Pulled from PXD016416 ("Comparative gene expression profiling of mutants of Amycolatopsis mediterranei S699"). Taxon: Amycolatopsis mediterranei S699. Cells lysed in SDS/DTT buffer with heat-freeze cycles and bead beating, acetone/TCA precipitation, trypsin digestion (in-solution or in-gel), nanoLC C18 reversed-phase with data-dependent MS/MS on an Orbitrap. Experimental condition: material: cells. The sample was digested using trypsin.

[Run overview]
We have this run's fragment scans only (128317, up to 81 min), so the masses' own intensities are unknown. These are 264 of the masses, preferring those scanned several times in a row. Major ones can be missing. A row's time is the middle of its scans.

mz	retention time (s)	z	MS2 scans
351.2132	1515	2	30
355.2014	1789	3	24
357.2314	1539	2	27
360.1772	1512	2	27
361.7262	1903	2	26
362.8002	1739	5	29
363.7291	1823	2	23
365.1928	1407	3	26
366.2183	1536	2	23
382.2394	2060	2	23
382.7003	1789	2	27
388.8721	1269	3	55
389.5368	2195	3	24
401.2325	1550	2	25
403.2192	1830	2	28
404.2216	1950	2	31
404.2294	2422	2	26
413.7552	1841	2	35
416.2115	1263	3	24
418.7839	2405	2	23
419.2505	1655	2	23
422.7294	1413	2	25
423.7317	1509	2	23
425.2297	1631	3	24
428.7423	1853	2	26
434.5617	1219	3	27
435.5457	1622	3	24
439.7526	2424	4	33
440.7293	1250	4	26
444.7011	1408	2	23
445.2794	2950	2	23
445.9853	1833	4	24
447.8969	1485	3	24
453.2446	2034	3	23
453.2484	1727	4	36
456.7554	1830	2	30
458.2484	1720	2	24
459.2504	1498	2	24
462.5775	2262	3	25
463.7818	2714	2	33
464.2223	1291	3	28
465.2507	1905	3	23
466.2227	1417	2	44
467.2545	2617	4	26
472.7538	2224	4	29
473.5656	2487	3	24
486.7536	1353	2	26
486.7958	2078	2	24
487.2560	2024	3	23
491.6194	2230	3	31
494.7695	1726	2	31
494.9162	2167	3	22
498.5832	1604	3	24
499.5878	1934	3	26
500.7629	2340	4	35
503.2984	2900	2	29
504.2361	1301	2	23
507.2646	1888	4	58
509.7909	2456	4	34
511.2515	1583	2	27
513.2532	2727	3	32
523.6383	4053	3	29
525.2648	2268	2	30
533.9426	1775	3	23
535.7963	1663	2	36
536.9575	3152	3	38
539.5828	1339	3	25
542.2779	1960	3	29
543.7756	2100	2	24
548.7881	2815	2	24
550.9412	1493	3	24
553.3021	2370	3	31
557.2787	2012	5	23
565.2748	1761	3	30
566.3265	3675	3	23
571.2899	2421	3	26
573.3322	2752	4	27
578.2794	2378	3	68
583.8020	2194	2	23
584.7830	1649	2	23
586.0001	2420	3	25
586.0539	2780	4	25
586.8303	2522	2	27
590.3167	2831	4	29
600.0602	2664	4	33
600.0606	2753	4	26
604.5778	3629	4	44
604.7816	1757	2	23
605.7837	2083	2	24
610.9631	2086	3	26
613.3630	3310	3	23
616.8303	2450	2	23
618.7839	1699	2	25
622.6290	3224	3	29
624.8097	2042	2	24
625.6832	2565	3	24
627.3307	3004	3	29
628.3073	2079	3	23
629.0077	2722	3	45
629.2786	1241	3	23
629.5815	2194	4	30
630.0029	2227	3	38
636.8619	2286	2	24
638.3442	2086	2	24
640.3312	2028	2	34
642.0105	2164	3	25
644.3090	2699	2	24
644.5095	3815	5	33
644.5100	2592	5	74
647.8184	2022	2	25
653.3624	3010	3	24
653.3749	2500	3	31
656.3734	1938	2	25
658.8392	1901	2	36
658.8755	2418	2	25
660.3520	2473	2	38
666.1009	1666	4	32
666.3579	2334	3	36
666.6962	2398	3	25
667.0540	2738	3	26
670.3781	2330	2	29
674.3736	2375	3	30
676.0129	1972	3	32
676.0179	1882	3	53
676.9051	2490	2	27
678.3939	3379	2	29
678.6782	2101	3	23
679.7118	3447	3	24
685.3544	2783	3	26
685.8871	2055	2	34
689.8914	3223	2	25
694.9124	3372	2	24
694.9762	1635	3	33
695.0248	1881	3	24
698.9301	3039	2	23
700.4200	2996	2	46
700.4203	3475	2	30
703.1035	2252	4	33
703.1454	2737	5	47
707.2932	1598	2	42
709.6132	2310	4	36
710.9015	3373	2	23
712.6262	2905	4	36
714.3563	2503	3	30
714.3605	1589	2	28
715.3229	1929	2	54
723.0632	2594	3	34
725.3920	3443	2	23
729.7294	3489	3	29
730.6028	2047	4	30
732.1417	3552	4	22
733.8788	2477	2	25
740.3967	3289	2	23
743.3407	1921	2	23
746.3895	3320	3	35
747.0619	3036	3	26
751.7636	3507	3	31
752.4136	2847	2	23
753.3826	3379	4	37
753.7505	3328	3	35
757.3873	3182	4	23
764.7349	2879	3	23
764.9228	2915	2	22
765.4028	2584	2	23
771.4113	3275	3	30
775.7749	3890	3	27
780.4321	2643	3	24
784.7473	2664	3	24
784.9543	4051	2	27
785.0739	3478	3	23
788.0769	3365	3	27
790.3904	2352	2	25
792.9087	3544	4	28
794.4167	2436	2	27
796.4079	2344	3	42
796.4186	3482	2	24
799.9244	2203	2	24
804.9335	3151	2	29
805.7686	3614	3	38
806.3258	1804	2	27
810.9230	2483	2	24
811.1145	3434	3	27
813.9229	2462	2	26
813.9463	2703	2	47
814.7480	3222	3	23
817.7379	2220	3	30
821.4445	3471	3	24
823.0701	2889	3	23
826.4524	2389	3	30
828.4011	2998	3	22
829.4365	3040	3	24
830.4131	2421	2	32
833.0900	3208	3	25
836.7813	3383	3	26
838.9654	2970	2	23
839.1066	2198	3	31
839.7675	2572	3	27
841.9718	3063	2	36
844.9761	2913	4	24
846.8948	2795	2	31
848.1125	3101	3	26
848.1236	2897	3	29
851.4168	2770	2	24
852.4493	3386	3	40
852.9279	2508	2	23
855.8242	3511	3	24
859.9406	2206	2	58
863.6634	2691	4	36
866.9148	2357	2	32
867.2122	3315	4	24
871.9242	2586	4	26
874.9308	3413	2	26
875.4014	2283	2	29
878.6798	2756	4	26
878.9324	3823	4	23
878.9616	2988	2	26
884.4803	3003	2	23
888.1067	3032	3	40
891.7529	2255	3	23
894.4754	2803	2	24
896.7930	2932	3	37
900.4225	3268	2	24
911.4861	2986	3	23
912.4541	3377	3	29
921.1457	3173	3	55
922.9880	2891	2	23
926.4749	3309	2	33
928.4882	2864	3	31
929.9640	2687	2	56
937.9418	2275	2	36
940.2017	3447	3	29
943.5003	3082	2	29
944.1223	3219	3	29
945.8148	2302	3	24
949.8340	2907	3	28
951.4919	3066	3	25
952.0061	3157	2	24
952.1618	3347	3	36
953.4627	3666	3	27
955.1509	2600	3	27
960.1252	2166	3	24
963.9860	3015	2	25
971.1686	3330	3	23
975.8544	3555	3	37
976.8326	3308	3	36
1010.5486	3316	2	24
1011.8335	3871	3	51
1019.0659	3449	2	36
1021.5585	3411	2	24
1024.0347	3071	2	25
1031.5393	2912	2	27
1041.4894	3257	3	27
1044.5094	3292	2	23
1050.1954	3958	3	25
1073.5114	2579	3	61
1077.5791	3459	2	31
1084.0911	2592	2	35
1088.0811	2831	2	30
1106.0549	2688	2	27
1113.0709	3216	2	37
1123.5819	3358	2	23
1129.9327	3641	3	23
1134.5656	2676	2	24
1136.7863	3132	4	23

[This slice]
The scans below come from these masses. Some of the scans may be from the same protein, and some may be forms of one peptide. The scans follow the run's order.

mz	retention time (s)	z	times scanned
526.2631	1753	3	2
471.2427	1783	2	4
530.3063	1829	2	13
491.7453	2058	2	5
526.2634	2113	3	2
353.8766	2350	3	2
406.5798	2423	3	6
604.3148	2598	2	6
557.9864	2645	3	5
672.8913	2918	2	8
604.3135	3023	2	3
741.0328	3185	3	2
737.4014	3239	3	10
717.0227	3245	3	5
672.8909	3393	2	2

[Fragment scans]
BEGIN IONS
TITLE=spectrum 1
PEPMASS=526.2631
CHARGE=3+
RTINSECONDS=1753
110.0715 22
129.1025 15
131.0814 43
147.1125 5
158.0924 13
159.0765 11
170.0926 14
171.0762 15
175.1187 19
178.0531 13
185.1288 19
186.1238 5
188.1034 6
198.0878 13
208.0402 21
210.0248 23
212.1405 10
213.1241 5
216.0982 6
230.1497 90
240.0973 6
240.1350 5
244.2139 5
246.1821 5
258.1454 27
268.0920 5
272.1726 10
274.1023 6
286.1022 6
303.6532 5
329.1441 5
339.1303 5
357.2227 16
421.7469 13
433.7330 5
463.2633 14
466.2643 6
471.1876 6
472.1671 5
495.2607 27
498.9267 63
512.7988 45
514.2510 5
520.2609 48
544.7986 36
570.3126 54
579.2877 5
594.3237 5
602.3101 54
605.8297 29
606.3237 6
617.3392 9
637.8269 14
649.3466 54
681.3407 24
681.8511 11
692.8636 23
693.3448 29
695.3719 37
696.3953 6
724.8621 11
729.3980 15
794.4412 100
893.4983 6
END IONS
Top hit: QSSADVM(ox)ETLARPR
Confidence: 99%
What each peak is:
y1-NH3 158.0924
y1 175.1187
a2 188.1034
b2-H2O 198.0878
b2 216.0982
y2 272.1726
int SAD 274.1023
b3-NH3 286.1022
y6(2+) 357.2227
y7(2+) 421.7469
y8-CH4SO(2+) 463.2633
b5-H2O 471.1876
b5-NH3 472.1671
y8(2+) 495.2607
y9-CH4SO(2+) 512.7988
prec-H2O(3+) 520.2609
y9(2+) 544.7986
y10-CH4SO(2+) 570.3126
y10(2+) 602.3101
y11-CH4SO(2+) 605.8297
y11(2+) 637.8269
y12-CH4SO(2+) 649.3466
y12(2+) 681.3407
y13-CH4SO(2+) 692.8636
y13(2+) 724.8621

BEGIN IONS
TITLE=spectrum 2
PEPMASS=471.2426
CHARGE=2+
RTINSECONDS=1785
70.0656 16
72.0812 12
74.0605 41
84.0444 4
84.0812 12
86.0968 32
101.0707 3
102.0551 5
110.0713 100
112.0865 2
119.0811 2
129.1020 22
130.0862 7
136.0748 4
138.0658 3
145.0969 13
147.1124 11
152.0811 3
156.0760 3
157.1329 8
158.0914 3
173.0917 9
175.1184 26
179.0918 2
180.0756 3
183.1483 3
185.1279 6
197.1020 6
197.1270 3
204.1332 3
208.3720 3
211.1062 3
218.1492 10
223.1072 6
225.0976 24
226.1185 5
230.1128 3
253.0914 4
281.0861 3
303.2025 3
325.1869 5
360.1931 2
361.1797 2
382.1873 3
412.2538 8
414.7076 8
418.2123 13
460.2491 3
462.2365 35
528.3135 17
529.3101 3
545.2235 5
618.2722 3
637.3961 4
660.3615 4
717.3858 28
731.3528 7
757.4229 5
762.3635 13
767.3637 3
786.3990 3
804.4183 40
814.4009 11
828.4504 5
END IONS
Top hit: HSGSLVADR
Confidence: 99%
What each peak is:
immonium V 72.0812
immonium L/I 86.0968
immonium H 110.0713
immonium R-NH3 112.0865
y1-NH3 158.0914
y1 175.1184
a2 197.1020
b2 225.0976
y3 361.1797
y4 460.2491
prec-H2O(2+) 462.2365
y6 660.3615
y7 717.3858
b8 767.3637
y8-H2O 786.3990
y8 804.4183

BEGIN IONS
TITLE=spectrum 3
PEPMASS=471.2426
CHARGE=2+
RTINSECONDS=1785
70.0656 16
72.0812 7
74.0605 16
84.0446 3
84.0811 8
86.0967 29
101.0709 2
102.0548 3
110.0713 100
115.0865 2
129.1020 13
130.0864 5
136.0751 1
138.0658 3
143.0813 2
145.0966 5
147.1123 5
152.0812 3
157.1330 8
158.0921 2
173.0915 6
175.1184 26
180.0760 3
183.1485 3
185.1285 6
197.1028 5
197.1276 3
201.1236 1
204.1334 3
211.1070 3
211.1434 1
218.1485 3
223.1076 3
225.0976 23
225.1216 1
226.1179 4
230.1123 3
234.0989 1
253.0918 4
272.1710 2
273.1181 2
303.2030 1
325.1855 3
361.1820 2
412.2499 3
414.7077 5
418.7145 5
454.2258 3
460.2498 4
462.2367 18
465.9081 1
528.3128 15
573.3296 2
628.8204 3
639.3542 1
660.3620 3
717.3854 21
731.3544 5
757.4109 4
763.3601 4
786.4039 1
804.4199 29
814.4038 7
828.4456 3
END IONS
Same precursor as scan 2 and at about the same time. Shared peaks include that scan's b2, y1, y3, y4, y6, y7 and y8.
Top hit: HSGSLVADR
Confidence: 99%
What each peak is:
immonium V 72.0812
immonium L/I 86.0967
immonium H 110.0713
y1-NH3 158.0921
y1 175.1184
a2 197.1028
int SL 201.1236
b2 225.0976
y2-NH3 273.1181
y3 361.1820
y4 460.2498
prec-H2O(2+) 462.2367
y5 573.3296
y6 660.3620
y7 717.3854
y8-H2O 786.4039
y8 804.4199

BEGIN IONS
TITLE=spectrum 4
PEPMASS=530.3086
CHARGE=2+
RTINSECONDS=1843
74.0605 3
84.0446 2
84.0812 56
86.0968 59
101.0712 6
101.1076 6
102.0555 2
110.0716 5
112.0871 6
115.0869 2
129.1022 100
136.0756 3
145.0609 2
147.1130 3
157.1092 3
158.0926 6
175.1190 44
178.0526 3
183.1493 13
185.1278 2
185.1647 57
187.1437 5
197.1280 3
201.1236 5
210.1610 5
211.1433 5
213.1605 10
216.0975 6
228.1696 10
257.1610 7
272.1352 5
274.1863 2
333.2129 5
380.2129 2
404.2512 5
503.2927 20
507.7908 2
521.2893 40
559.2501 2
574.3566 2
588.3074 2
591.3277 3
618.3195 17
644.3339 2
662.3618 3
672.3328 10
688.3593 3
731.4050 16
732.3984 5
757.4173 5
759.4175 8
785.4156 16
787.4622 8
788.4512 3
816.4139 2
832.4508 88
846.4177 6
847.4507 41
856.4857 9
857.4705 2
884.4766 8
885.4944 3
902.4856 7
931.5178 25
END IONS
Top hit: KVTLDINTR
Confidence: 90%
What each peak is:
immonium T 74.0605
immonium K-NH3 84.0812
immonium L/I 86.0968
a1 101.1076
immonium R-NH3 112.0871
y1-H2O 157.1092
y1-NH3 158.0926
y1 175.1190
b2-H2O 210.1610
b2-NH3 211.1433
b2 228.1696
y4 503.2927
y5 618.3195
y6 731.4050
y7 832.4508
b8 885.4944
y8 931.5178
Likely interfering peptide: RDETGLLVR/2 at m/z 529.80, with b2 272.1352, y2 274.1863, b5 559.2501, b6 672.3328, b7 785.4156, y7 787.4622, b8 884.4766

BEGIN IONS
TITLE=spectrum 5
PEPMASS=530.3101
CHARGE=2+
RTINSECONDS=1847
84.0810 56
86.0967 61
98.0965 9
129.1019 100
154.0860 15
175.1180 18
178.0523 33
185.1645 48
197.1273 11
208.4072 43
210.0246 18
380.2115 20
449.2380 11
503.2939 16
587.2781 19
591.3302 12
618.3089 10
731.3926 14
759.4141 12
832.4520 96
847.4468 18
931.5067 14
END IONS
The same precursor as scan 4 and at about the same time. Recurring here: scan 4's y1, y4, y5, y6, y7 and y8.
Top hit: KVTLDINTR
Confidence: 99%
What each peak is:
immonium K-NH3 84.0810
immonium L/I 86.0967
y1 175.1180
y4 503.2939
y5 618.3089
y6 731.3926
y7 832.4520
y8 931.5067

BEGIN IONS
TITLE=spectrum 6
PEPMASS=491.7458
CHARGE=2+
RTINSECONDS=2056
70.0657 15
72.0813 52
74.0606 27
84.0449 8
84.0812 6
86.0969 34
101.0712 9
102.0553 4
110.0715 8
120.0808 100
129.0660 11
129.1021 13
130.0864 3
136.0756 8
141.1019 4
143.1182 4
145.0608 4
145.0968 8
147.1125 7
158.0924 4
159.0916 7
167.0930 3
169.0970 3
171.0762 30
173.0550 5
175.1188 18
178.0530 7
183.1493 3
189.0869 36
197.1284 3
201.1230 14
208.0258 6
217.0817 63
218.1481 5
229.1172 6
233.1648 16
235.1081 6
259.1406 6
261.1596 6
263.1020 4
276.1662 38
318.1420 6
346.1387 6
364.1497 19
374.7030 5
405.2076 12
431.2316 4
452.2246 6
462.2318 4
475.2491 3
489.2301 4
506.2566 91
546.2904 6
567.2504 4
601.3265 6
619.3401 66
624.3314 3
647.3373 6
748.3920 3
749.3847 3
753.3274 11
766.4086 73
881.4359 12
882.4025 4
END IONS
Top hit: TDFLTETR
Confidence: 99%
What each peak is:
a1 74.0606
immonium E-H2O 84.0449
immonium L/I 86.0969
immonium E 102.0553
immonium F 120.0808
y1-NH3 158.0924
y1 175.1188
a2 189.0869
b2 217.0817
int FL-CO 233.1648
int DF-CO 235.1081
y2-NH3 259.1406
int FL 261.1596
int DF 263.1020
y2 276.1662
b3-H2O 346.1387
b3 364.1497
y6-H2O(2+) 374.7030
y3 405.2076
y4-NH3 489.2301
y4 506.2566
y5-H2O 601.3265
y5 619.3401
y6-H2O 748.3920
y6-NH3 749.3847
y6 766.4086
y7 881.4359

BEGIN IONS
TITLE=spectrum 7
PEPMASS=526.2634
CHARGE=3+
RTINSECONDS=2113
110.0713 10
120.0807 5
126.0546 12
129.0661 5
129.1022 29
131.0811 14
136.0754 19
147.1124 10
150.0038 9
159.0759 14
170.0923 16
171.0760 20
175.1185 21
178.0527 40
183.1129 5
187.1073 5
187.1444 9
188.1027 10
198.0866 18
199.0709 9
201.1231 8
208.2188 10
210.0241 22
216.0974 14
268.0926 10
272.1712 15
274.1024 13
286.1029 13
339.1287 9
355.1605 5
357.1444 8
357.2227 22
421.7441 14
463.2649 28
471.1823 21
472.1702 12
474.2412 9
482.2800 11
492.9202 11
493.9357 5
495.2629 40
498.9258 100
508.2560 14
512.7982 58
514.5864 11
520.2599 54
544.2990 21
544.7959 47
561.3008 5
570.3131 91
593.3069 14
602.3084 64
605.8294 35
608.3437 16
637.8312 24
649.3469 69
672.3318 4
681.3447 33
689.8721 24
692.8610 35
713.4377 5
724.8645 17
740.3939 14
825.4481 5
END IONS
Same precursor as scan 1, but 6 min later. The peaks in common include scan 1's y6(2+), y7(2+), y8(2+), y9(2+), y10(2+), y11(2+), y12(2+) and y13(2+).
Top hit: QSSADVM(ox)ETLARPR
Confidence: 99%
What each peak is:
y1 175.1185
a2 188.1027
b2-H2O 198.0866
b2-NH3 199.0709
b2 216.0974
y2 272.1712
int SAD 274.1024
b3-NH3 286.1029
y6(2+) 357.2227
y7(2+) 421.7441
y8-CH4SO(2+) 463.2649
b5-H2O 471.1823
b5-NH3 472.1702
y4-NH3 482.2800
y8(2+) 495.2629
y9-CH4SO(2+) 512.7982
prec-H2O(3+) 520.2599
y9(2+) 544.7959
y10-CH4SO(2+) 570.3131
y10-H2O(2+) 593.3069
y10(2+) 602.3084
y11-CH4SO(2+) 605.8294
y11(2+) 637.8312
y12-CH4SO(2+) 649.3469
y12(2+) 681.3447
y13-CH4SO(2+) 692.8610
y6 713.4377
y13(2+) 724.8645
y7-NH3 825.4481

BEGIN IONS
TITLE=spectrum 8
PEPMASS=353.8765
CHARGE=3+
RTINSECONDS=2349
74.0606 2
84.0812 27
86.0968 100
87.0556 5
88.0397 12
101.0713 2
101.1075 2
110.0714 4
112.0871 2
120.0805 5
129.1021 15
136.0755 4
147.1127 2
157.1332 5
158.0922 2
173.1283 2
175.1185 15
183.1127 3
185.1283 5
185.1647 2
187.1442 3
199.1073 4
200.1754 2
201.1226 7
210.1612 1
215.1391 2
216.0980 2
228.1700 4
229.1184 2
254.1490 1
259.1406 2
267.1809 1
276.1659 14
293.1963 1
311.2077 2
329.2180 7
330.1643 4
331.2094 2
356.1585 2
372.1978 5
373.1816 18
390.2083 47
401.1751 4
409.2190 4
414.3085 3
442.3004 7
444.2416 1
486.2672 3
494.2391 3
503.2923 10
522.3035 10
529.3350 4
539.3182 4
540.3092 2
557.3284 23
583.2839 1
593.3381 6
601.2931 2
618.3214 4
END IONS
The same neutral mass as scan 5, in a different charge state, but 8 min later. Shared peaks include that scan's y1, y4 and y5.
Top hit: KVTLDINTR
Confidence: 99%
What each peak is:
immonium T 74.0606
immonium K-NH3 84.0812
immonium L/I 86.0968
immonium N 87.0556
immonium D 88.0397
a1 101.1075
immonium R-NH3 112.0871
y1-NH3 158.0922
int VT-CO 173.1283
y1 175.1185
int VT-H2O 183.1127
int TL-CO 187.1442
a2 200.1754
int VT 201.1226
b2-H2O 210.1612
int TL 215.1391
int NT 216.0980
b2 228.1700
int LD 229.1184
y2-NH3 259.1406
y2 276.1659
b3-H2O 311.2077
b3 329.2180
int TLD 330.1643
y3-H2O 372.1978
y3-NH3 373.1816
y3 390.2083
a4 414.3085
b4 442.3004
y4-NH3 486.2672
y4 503.2923
a5 529.3350
b5-H2O 539.3182
b5 557.3284
y5-NH3 601.2931
y5 618.3214

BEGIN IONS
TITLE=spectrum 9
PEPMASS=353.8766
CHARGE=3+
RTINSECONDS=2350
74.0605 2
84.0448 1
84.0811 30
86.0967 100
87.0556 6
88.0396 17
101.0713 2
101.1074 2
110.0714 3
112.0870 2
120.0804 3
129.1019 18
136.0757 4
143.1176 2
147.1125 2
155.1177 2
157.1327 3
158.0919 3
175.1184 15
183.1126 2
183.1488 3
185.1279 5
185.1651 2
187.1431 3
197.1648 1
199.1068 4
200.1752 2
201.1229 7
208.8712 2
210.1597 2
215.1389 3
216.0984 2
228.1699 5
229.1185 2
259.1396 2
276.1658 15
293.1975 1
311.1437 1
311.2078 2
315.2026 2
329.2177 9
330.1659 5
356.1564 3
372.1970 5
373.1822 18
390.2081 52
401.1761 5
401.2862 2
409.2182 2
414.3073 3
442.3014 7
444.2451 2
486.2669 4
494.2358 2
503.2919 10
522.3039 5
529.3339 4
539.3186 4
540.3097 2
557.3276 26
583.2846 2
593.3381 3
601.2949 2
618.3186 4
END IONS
Same precursor as scan 8 and at about the same time. The peaks in common include that scan's b3, b4, b5, y1, y2, y3, y4 and y5.
Top hit: KVTLDINTR
Confidence: 99%
What each peak is:
immonium T 74.0605
immonium K-NH3 84.0811
immonium L/I 86.0967
immonium N 87.0556
immonium D 88.0396
a1 101.1074
immonium R-NH3 112.0870
y1-NH3 158.0919
y1 175.1184
int VT-H2O 183.1126
int TL-CO 187.1431
a2 200.1752
int VT 201.1229
b2-H2O 210.1597
int TL 215.1389
int NT 216.0984
b2 228.1699
int LD 229.1185
y2-NH3 259.1396
y2 276.1658
b3-H2O 311.2078
b3 329.2177
int TLD 330.1659
y3-H2O 372.1970
y3-NH3 373.1822
y3 390.2081
a4 414.3073
b4 442.3014
y4-NH3 486.2669
y4 503.2919
a5 529.3339
b5-H2O 539.3186
b5 557.3276
y5-NH3 601.2949
y5 618.3186

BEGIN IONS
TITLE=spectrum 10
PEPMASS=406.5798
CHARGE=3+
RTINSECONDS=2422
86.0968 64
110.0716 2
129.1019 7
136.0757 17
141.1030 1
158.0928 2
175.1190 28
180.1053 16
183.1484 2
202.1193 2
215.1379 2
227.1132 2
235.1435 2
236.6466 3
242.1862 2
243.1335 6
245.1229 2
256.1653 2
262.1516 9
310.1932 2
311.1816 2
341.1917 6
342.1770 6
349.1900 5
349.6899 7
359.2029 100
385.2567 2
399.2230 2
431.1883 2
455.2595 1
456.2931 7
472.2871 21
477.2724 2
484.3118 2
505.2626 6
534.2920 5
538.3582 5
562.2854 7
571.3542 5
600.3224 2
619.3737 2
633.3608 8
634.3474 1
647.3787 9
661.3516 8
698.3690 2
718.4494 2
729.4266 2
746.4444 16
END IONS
Top hit: IKLEYVLPSR
Confidence: 99%
What each peak is:
immonium L/I 86.0968
immonium Y 136.0757
y1-NH3 158.0928
y1 175.1190
y3(2+) 180.1053
int LE-CO 215.1379
y4(2+) 236.6466
b2 242.1862
int LE 243.1335
y2-NH3 245.1229
y2 262.1516
y3-H2O 341.1917
y3-NH3 342.1770
y3 359.2029
y4-NH3 455.2595
y4 472.2871
b4 484.3118
int LEYV 505.2626
int KLEY 534.2920
y5 571.3542
b5 647.3787
a6 718.4494
b6 746.4444

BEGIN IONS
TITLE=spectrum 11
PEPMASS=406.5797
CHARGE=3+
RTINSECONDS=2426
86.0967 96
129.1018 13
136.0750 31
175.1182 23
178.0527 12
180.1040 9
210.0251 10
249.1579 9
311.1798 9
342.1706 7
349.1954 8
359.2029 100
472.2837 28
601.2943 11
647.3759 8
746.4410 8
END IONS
The same precursor as scan 10 and at about the same time. The peaks in common include scan 10's b5, b6, y1, y3, y3(2+) and y4.
Top hit: IKLEYVLPSR
Confidence: 90%
What each peak is:
immonium L/I 86.0967
immonium Y 136.0750
y1 175.1182
y3(2+) 180.1040
y3-NH3 342.1706
y3 359.2029
y4 472.2837
b5 647.3759
b6 746.4410

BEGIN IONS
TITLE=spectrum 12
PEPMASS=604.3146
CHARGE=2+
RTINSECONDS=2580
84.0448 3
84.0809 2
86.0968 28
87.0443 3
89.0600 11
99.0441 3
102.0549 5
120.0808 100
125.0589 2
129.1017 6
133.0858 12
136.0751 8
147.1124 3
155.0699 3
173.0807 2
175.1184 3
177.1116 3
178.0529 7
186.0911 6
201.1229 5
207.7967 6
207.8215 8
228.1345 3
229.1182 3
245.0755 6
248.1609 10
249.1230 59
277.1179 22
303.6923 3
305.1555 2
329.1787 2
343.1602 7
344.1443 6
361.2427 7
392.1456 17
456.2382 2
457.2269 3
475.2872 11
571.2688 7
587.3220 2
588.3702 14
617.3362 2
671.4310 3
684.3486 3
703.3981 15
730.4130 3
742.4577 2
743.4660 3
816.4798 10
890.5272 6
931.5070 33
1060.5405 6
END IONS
Top hit: FEDLDINITK
Confidence: 99%
What each peak is:
immonium E-H2O 84.0448
immonium K-NH3 84.0809
immonium L/I 86.0968
immonium E 102.0549
immonium F 120.0808
y1-H2O 129.1017
y1 147.1124
int DL-CO 201.1229
int IN 228.1345
int DL 229.1182
int ED 245.0755
y2 248.1609
a2 249.1230
b2 277.1179
int NIT 329.1787
int DIN 343.1602
int DLD 344.1443
y3 361.2427
b3 392.1456
int DLDI 457.2269
y4 475.2872
y5 588.3702
y6 703.3981
y7 816.4798
y8 931.5070
y9 1060.5405

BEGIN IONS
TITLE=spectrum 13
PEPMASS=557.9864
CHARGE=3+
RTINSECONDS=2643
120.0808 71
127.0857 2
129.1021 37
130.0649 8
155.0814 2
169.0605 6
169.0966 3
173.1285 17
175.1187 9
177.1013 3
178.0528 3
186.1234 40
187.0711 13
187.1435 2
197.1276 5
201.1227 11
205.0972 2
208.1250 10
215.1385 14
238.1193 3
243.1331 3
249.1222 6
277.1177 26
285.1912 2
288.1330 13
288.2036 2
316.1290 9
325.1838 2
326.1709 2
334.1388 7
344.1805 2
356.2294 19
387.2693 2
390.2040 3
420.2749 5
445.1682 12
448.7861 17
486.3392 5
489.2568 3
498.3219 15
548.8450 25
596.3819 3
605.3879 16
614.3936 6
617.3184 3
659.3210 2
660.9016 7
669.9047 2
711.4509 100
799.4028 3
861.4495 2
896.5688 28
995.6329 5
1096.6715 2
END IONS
Top hit: EGFELTVGKPQVVLR
Confidence: 99%
What each peak is:
immonium F 120.0808
b2-H2O 169.0605
int TV-CO 173.1285
y1 175.1187
int GF-CO 177.1013
int GK 186.1234
b2 187.0711
int LT-CO 187.1435
int LT-H2O 197.1276
int TV 201.1227
int GF 205.0972
int LT 215.1385
int EL 243.1331
int FE-CO 249.1222
int FE 277.1177
int VGK 285.1912
y2 288.2036
b3-H2O 316.1290
int PQV 325.1838
int ELT-H2O 326.1709
b3 334.1388
int ELT 344.1805
y6(2+) 356.2294
y3 387.2693
int FEL 390.2040
y7(2+) 420.2749
b4-H2O 445.1682
y8(2+) 448.7861
y4 486.3392
y9(2+) 498.3219
y10(2+) 548.8450
y11-H2O(2+) 596.3819
y11(2+) 605.3879
y5 614.3936
y12-H2O(2+) 660.9016
y12(2+) 669.9047
y6 711.4509
y8 896.5688
y9 995.6329
y10 1096.6715

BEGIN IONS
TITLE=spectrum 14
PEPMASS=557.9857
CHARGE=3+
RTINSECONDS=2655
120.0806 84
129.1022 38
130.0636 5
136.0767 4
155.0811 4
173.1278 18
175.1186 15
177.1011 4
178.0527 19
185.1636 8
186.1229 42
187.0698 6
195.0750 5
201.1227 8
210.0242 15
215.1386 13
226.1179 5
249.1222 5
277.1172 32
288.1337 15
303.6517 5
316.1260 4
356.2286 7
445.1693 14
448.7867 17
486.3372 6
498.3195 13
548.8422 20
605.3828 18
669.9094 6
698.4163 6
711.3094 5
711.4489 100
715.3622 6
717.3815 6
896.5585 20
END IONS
Same precursor as scan 13 and at about the same time. The peaks in common include scan 13's y6, y6(2+), y8, y8(2+), y9(2+), y10(2+), y11(2+) and y12(2+).
Top hit: EGFELTVGKPQVVLR
Confidence: 99%
What each peak is:
immonium F 120.0806
int TV-CO 173.1278
y1 175.1186
int GK 186.1229
b2 187.0698
int TV 201.1227
int LT 215.1386
int PQ 226.1179
int FE-CO 249.1222
int FE 277.1172
b3-H2O 316.1260
y6(2+) 356.2286
b4-H2O 445.1693
y8(2+) 448.7867
y4 486.3372
y9(2+) 498.3195
y10(2+) 548.8422
y11(2+) 605.3828
y12(2+) 669.9094
y6 711.4489
y8 896.5585

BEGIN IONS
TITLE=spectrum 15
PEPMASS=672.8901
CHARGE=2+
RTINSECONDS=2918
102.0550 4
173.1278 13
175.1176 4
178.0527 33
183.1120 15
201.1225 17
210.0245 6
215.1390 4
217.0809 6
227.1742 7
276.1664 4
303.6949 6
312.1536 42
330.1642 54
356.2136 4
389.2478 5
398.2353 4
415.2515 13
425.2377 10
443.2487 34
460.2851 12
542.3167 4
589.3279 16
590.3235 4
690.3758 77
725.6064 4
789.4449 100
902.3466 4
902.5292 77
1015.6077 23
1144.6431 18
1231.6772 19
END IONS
Top hit: ISELLVTEALTR
Confidence: 99%
What each peak is:
immonium E 102.0550
a2 173.1278
y1 175.1176
b2-H2O 183.1120
b2 201.1225
int LT 215.1390
int SE 217.0809
int LL 227.1742
y2 276.1664
b3-H2O 312.1536
b3 330.1642
int ELL 356.2136
y3 389.2478
a4 415.2515
b4-H2O 425.2377
b4 443.2487
y4 460.2851
y5 589.3279
y6 690.3758
y7 789.4449
y8 902.5292
y9 1015.6077
y10 1144.6431
y11 1231.6772

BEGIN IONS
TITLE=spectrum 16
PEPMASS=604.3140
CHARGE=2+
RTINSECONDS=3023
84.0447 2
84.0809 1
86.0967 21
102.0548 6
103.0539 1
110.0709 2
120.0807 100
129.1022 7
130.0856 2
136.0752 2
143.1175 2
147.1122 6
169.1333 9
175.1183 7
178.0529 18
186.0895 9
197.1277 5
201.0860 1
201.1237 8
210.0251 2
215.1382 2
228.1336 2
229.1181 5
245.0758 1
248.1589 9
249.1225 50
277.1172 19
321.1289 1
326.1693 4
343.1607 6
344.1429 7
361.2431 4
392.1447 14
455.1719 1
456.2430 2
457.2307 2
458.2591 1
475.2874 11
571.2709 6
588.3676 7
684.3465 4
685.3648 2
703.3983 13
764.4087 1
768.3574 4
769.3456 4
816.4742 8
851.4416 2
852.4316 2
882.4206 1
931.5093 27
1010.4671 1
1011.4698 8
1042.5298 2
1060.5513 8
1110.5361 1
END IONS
Same precursor as scan 12, but 7 min later. Shared peaks include that scan's y2, y3, y4, y5, y6, y7, y8 and y9.
Top hit: FEDLDINITK
Confidence: 99%
What each peak is:
immonium E-H2O 84.0447
immonium K-NH3 84.0809
immonium L/I 86.0967
immonium E 102.0548
immonium F 120.0807
y1-H2O 129.1022
y1-NH3 130.0856
y1 147.1122
int IT-H2O 197.1277
int DL-CO 201.1237
int IT 215.1382
int IN 228.1336
int DL 229.1181
int ED 245.0758
y2 248.1589
a2 249.1225
b2 277.1172
int DIN 343.1607
int DLD 344.1429
y3 361.2431
b3 392.1447
int LDIN 456.2430
int DLDI 457.2307
y4-NH3 458.2591
y4 475.2874
y5 588.3676
y6 703.3983
y7 816.4742
y8 931.5093
y9-H2O 1042.5298
y9 1060.5513

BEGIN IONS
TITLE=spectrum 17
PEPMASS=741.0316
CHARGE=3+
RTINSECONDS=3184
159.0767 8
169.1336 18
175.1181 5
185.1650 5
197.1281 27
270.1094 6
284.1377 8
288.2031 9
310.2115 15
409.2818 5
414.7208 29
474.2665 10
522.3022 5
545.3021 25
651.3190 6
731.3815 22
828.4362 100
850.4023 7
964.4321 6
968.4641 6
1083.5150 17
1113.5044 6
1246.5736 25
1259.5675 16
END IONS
Top hit: GTGIANHVFEGYFPWAGEIR
Confidence: 99%
What each peak is:
b2 159.0767
y1 175.1181
int PW 284.1377
y2 288.2031
y7(2+) 414.7208
y4 474.2665
y5 545.3021
b7 651.3190
y6 731.3815
y7 828.4362
b11 1083.5150
b12 1246.5736

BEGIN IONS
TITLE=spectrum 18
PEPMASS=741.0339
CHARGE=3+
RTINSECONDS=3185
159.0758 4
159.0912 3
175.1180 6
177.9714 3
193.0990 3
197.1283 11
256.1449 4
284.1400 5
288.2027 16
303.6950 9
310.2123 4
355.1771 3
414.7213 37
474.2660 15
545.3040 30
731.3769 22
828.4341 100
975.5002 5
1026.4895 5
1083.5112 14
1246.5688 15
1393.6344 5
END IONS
The same precursor as scan 17 and at about the same time. Recurring here: that scan's b12, y1, y2, y4, y5, y6, y7 and y7(2+).
Top hit: GTGIANHVFEGYFPWAGEIR
Confidence: 99%
What each peak is:
b2 159.0758
immonium W 159.0912
y1 175.1180
int PW-CO 256.1449
int PW 284.1400
y2 288.2027
int PWA 355.1771
y7(2+) 414.7213
y4 474.2660
y5 545.3040
y6 731.3769
y7 828.4341
y8 975.5002
b10 1026.4895
b11 1083.5112
b12 1246.5688
b13 1393.6344

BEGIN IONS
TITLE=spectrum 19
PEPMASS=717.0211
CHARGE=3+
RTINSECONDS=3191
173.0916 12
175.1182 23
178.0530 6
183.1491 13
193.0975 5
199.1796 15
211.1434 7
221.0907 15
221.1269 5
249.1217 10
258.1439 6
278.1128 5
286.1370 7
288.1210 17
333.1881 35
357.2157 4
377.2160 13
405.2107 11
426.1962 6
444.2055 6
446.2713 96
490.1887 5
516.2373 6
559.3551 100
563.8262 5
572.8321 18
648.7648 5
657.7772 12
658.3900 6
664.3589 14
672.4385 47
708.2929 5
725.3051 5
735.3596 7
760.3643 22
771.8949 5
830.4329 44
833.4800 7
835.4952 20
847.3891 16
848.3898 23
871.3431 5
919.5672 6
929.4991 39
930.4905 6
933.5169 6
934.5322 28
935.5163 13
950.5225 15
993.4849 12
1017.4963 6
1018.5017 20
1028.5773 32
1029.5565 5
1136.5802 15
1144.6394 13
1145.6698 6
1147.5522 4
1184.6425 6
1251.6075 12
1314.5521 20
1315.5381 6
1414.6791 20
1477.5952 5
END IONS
Top hit: none found
Several fragments fit a peptide of similar m/z: FTGVVVGDAAVLER/2 at m/z 716.89, with y1 175.1182, b2 249.1217, b4 405.2107, y6 658.3900, y8 830.4329, y9 929.4991, y10 1028.5773

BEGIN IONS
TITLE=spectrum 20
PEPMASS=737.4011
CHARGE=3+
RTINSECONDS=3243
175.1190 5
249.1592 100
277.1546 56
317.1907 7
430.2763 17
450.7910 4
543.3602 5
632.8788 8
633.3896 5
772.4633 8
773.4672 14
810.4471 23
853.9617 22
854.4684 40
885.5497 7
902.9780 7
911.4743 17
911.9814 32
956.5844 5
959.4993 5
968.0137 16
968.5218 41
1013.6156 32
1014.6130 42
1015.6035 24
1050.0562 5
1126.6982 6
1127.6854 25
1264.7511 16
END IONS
Top hit: LYIDSPEEHLGAITQLLAAR
Confidence: 99%
What each peak is:
y1 175.1190
a2 249.1592
b2 277.1546
y3 317.1907
y4 430.2763
y5 543.3602
y7 772.4633
y8 885.5497
y9 956.5844
y10 1013.6156
y11 1126.6982

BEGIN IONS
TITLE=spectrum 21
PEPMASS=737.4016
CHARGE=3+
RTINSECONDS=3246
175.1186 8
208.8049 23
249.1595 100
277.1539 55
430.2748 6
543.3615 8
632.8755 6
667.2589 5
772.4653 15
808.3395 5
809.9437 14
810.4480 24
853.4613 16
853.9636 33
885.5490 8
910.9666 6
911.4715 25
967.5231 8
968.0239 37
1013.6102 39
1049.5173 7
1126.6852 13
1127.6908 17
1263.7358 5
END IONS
Same precursor as scan 20 and at about the same time. Recurring here: that scan's b2, y1, y4, y5, y7, y8, y10 and y11.
Top hit: LYIDSPEEHLGAITQLLAAR
Confidence: 99%
What each peak is:
y1 175.1186
a2 249.1595
b2 277.1539
y4 430.2748
y5 543.3615
y7 772.4653
y15(2+) 809.9437
y15(2+)+i 810.4480
y16(2+) 853.4613
y16(2+)+i 853.9636
y8 885.5490
y17(2+) 910.9666
y18(2+) 967.5231
y10 1013.6102
y11 1126.6852
y11+i 1127.6908
y12 1263.7358

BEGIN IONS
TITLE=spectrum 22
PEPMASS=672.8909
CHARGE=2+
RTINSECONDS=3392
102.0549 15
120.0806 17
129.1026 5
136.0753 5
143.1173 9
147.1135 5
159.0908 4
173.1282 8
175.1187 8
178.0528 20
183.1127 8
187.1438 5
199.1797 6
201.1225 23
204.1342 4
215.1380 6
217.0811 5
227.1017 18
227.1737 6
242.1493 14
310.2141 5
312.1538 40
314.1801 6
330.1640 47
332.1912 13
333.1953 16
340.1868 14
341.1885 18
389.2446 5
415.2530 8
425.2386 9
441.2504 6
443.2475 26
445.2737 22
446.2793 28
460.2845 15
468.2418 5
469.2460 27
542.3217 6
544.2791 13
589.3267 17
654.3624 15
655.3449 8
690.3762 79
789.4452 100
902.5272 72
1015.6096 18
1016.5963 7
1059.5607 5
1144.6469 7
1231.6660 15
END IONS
Same precursor as scan 15, but 8 min later. Recurring here: that scan's y4, y5, y6, y7, y8, y9, y10 and y11.
Top hit: ISELLVTEALTR
Confidence: 99%
What each peak is:
immonium E 102.0549
a2 173.1282
y1 175.1187
b2-H2O 183.1127
int LT-CO 187.1438
int LL-CO 199.1797
b2 201.1225
int LT 215.1380
int SE 217.0811
int LL 227.1737
b3-H2O 312.1538
b3 330.1640
y3 389.2446
a4 415.2530
b4-H2O 425.2386
b4 443.2475
y4 460.2845
y5 589.3267
y6 690.3762
y7 789.4452
y8 902.5272
y9 1015.6096
y10 1144.6469
y11 1231.6660

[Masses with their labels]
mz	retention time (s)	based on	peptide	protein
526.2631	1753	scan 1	QSSADVM(ox)ETLARPR	bipA
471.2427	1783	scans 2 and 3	HSGSLVADR	bipA
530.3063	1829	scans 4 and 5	KVTLDINTR	bipA
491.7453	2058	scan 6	TDFLTETR	bipA
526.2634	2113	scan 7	QSSADVM(ox)ETLARPR	bipA
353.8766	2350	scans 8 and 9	KVTLDINTR	bipA
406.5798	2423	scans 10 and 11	IKLEYVLPSR	bipA
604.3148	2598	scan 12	FEDLDINITK	bipA
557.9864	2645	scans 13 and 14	EGFELTVGKPQVVLR	bipA
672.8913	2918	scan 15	ISELLVTEALTR	bipA
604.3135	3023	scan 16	FEDLDINITK	bipA
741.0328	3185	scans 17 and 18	GTGIANHVFEGYFPWAGEIR	bipA
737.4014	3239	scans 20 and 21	LYIDSPEEHLGAITQLLAAR	bipA
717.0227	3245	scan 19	unknown	-
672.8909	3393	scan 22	ISELLVTEALTR	bipA

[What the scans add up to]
- Scans 1, 2, 3, 4, 5, 6, 7, 8, 9, 10, 11, 12, 13, 14, 15, 16, 17, 18, 20, 21 and 22: 10 peptides of Large ribosomal subunit assembly factor BipA (bipA, A0A9R0P5I1). These scans cover residues 282-293, 408-422, 435-454, 469-478, 485-512, 515-523, 561-570, 579-592 and 620-628 of its 641 residues.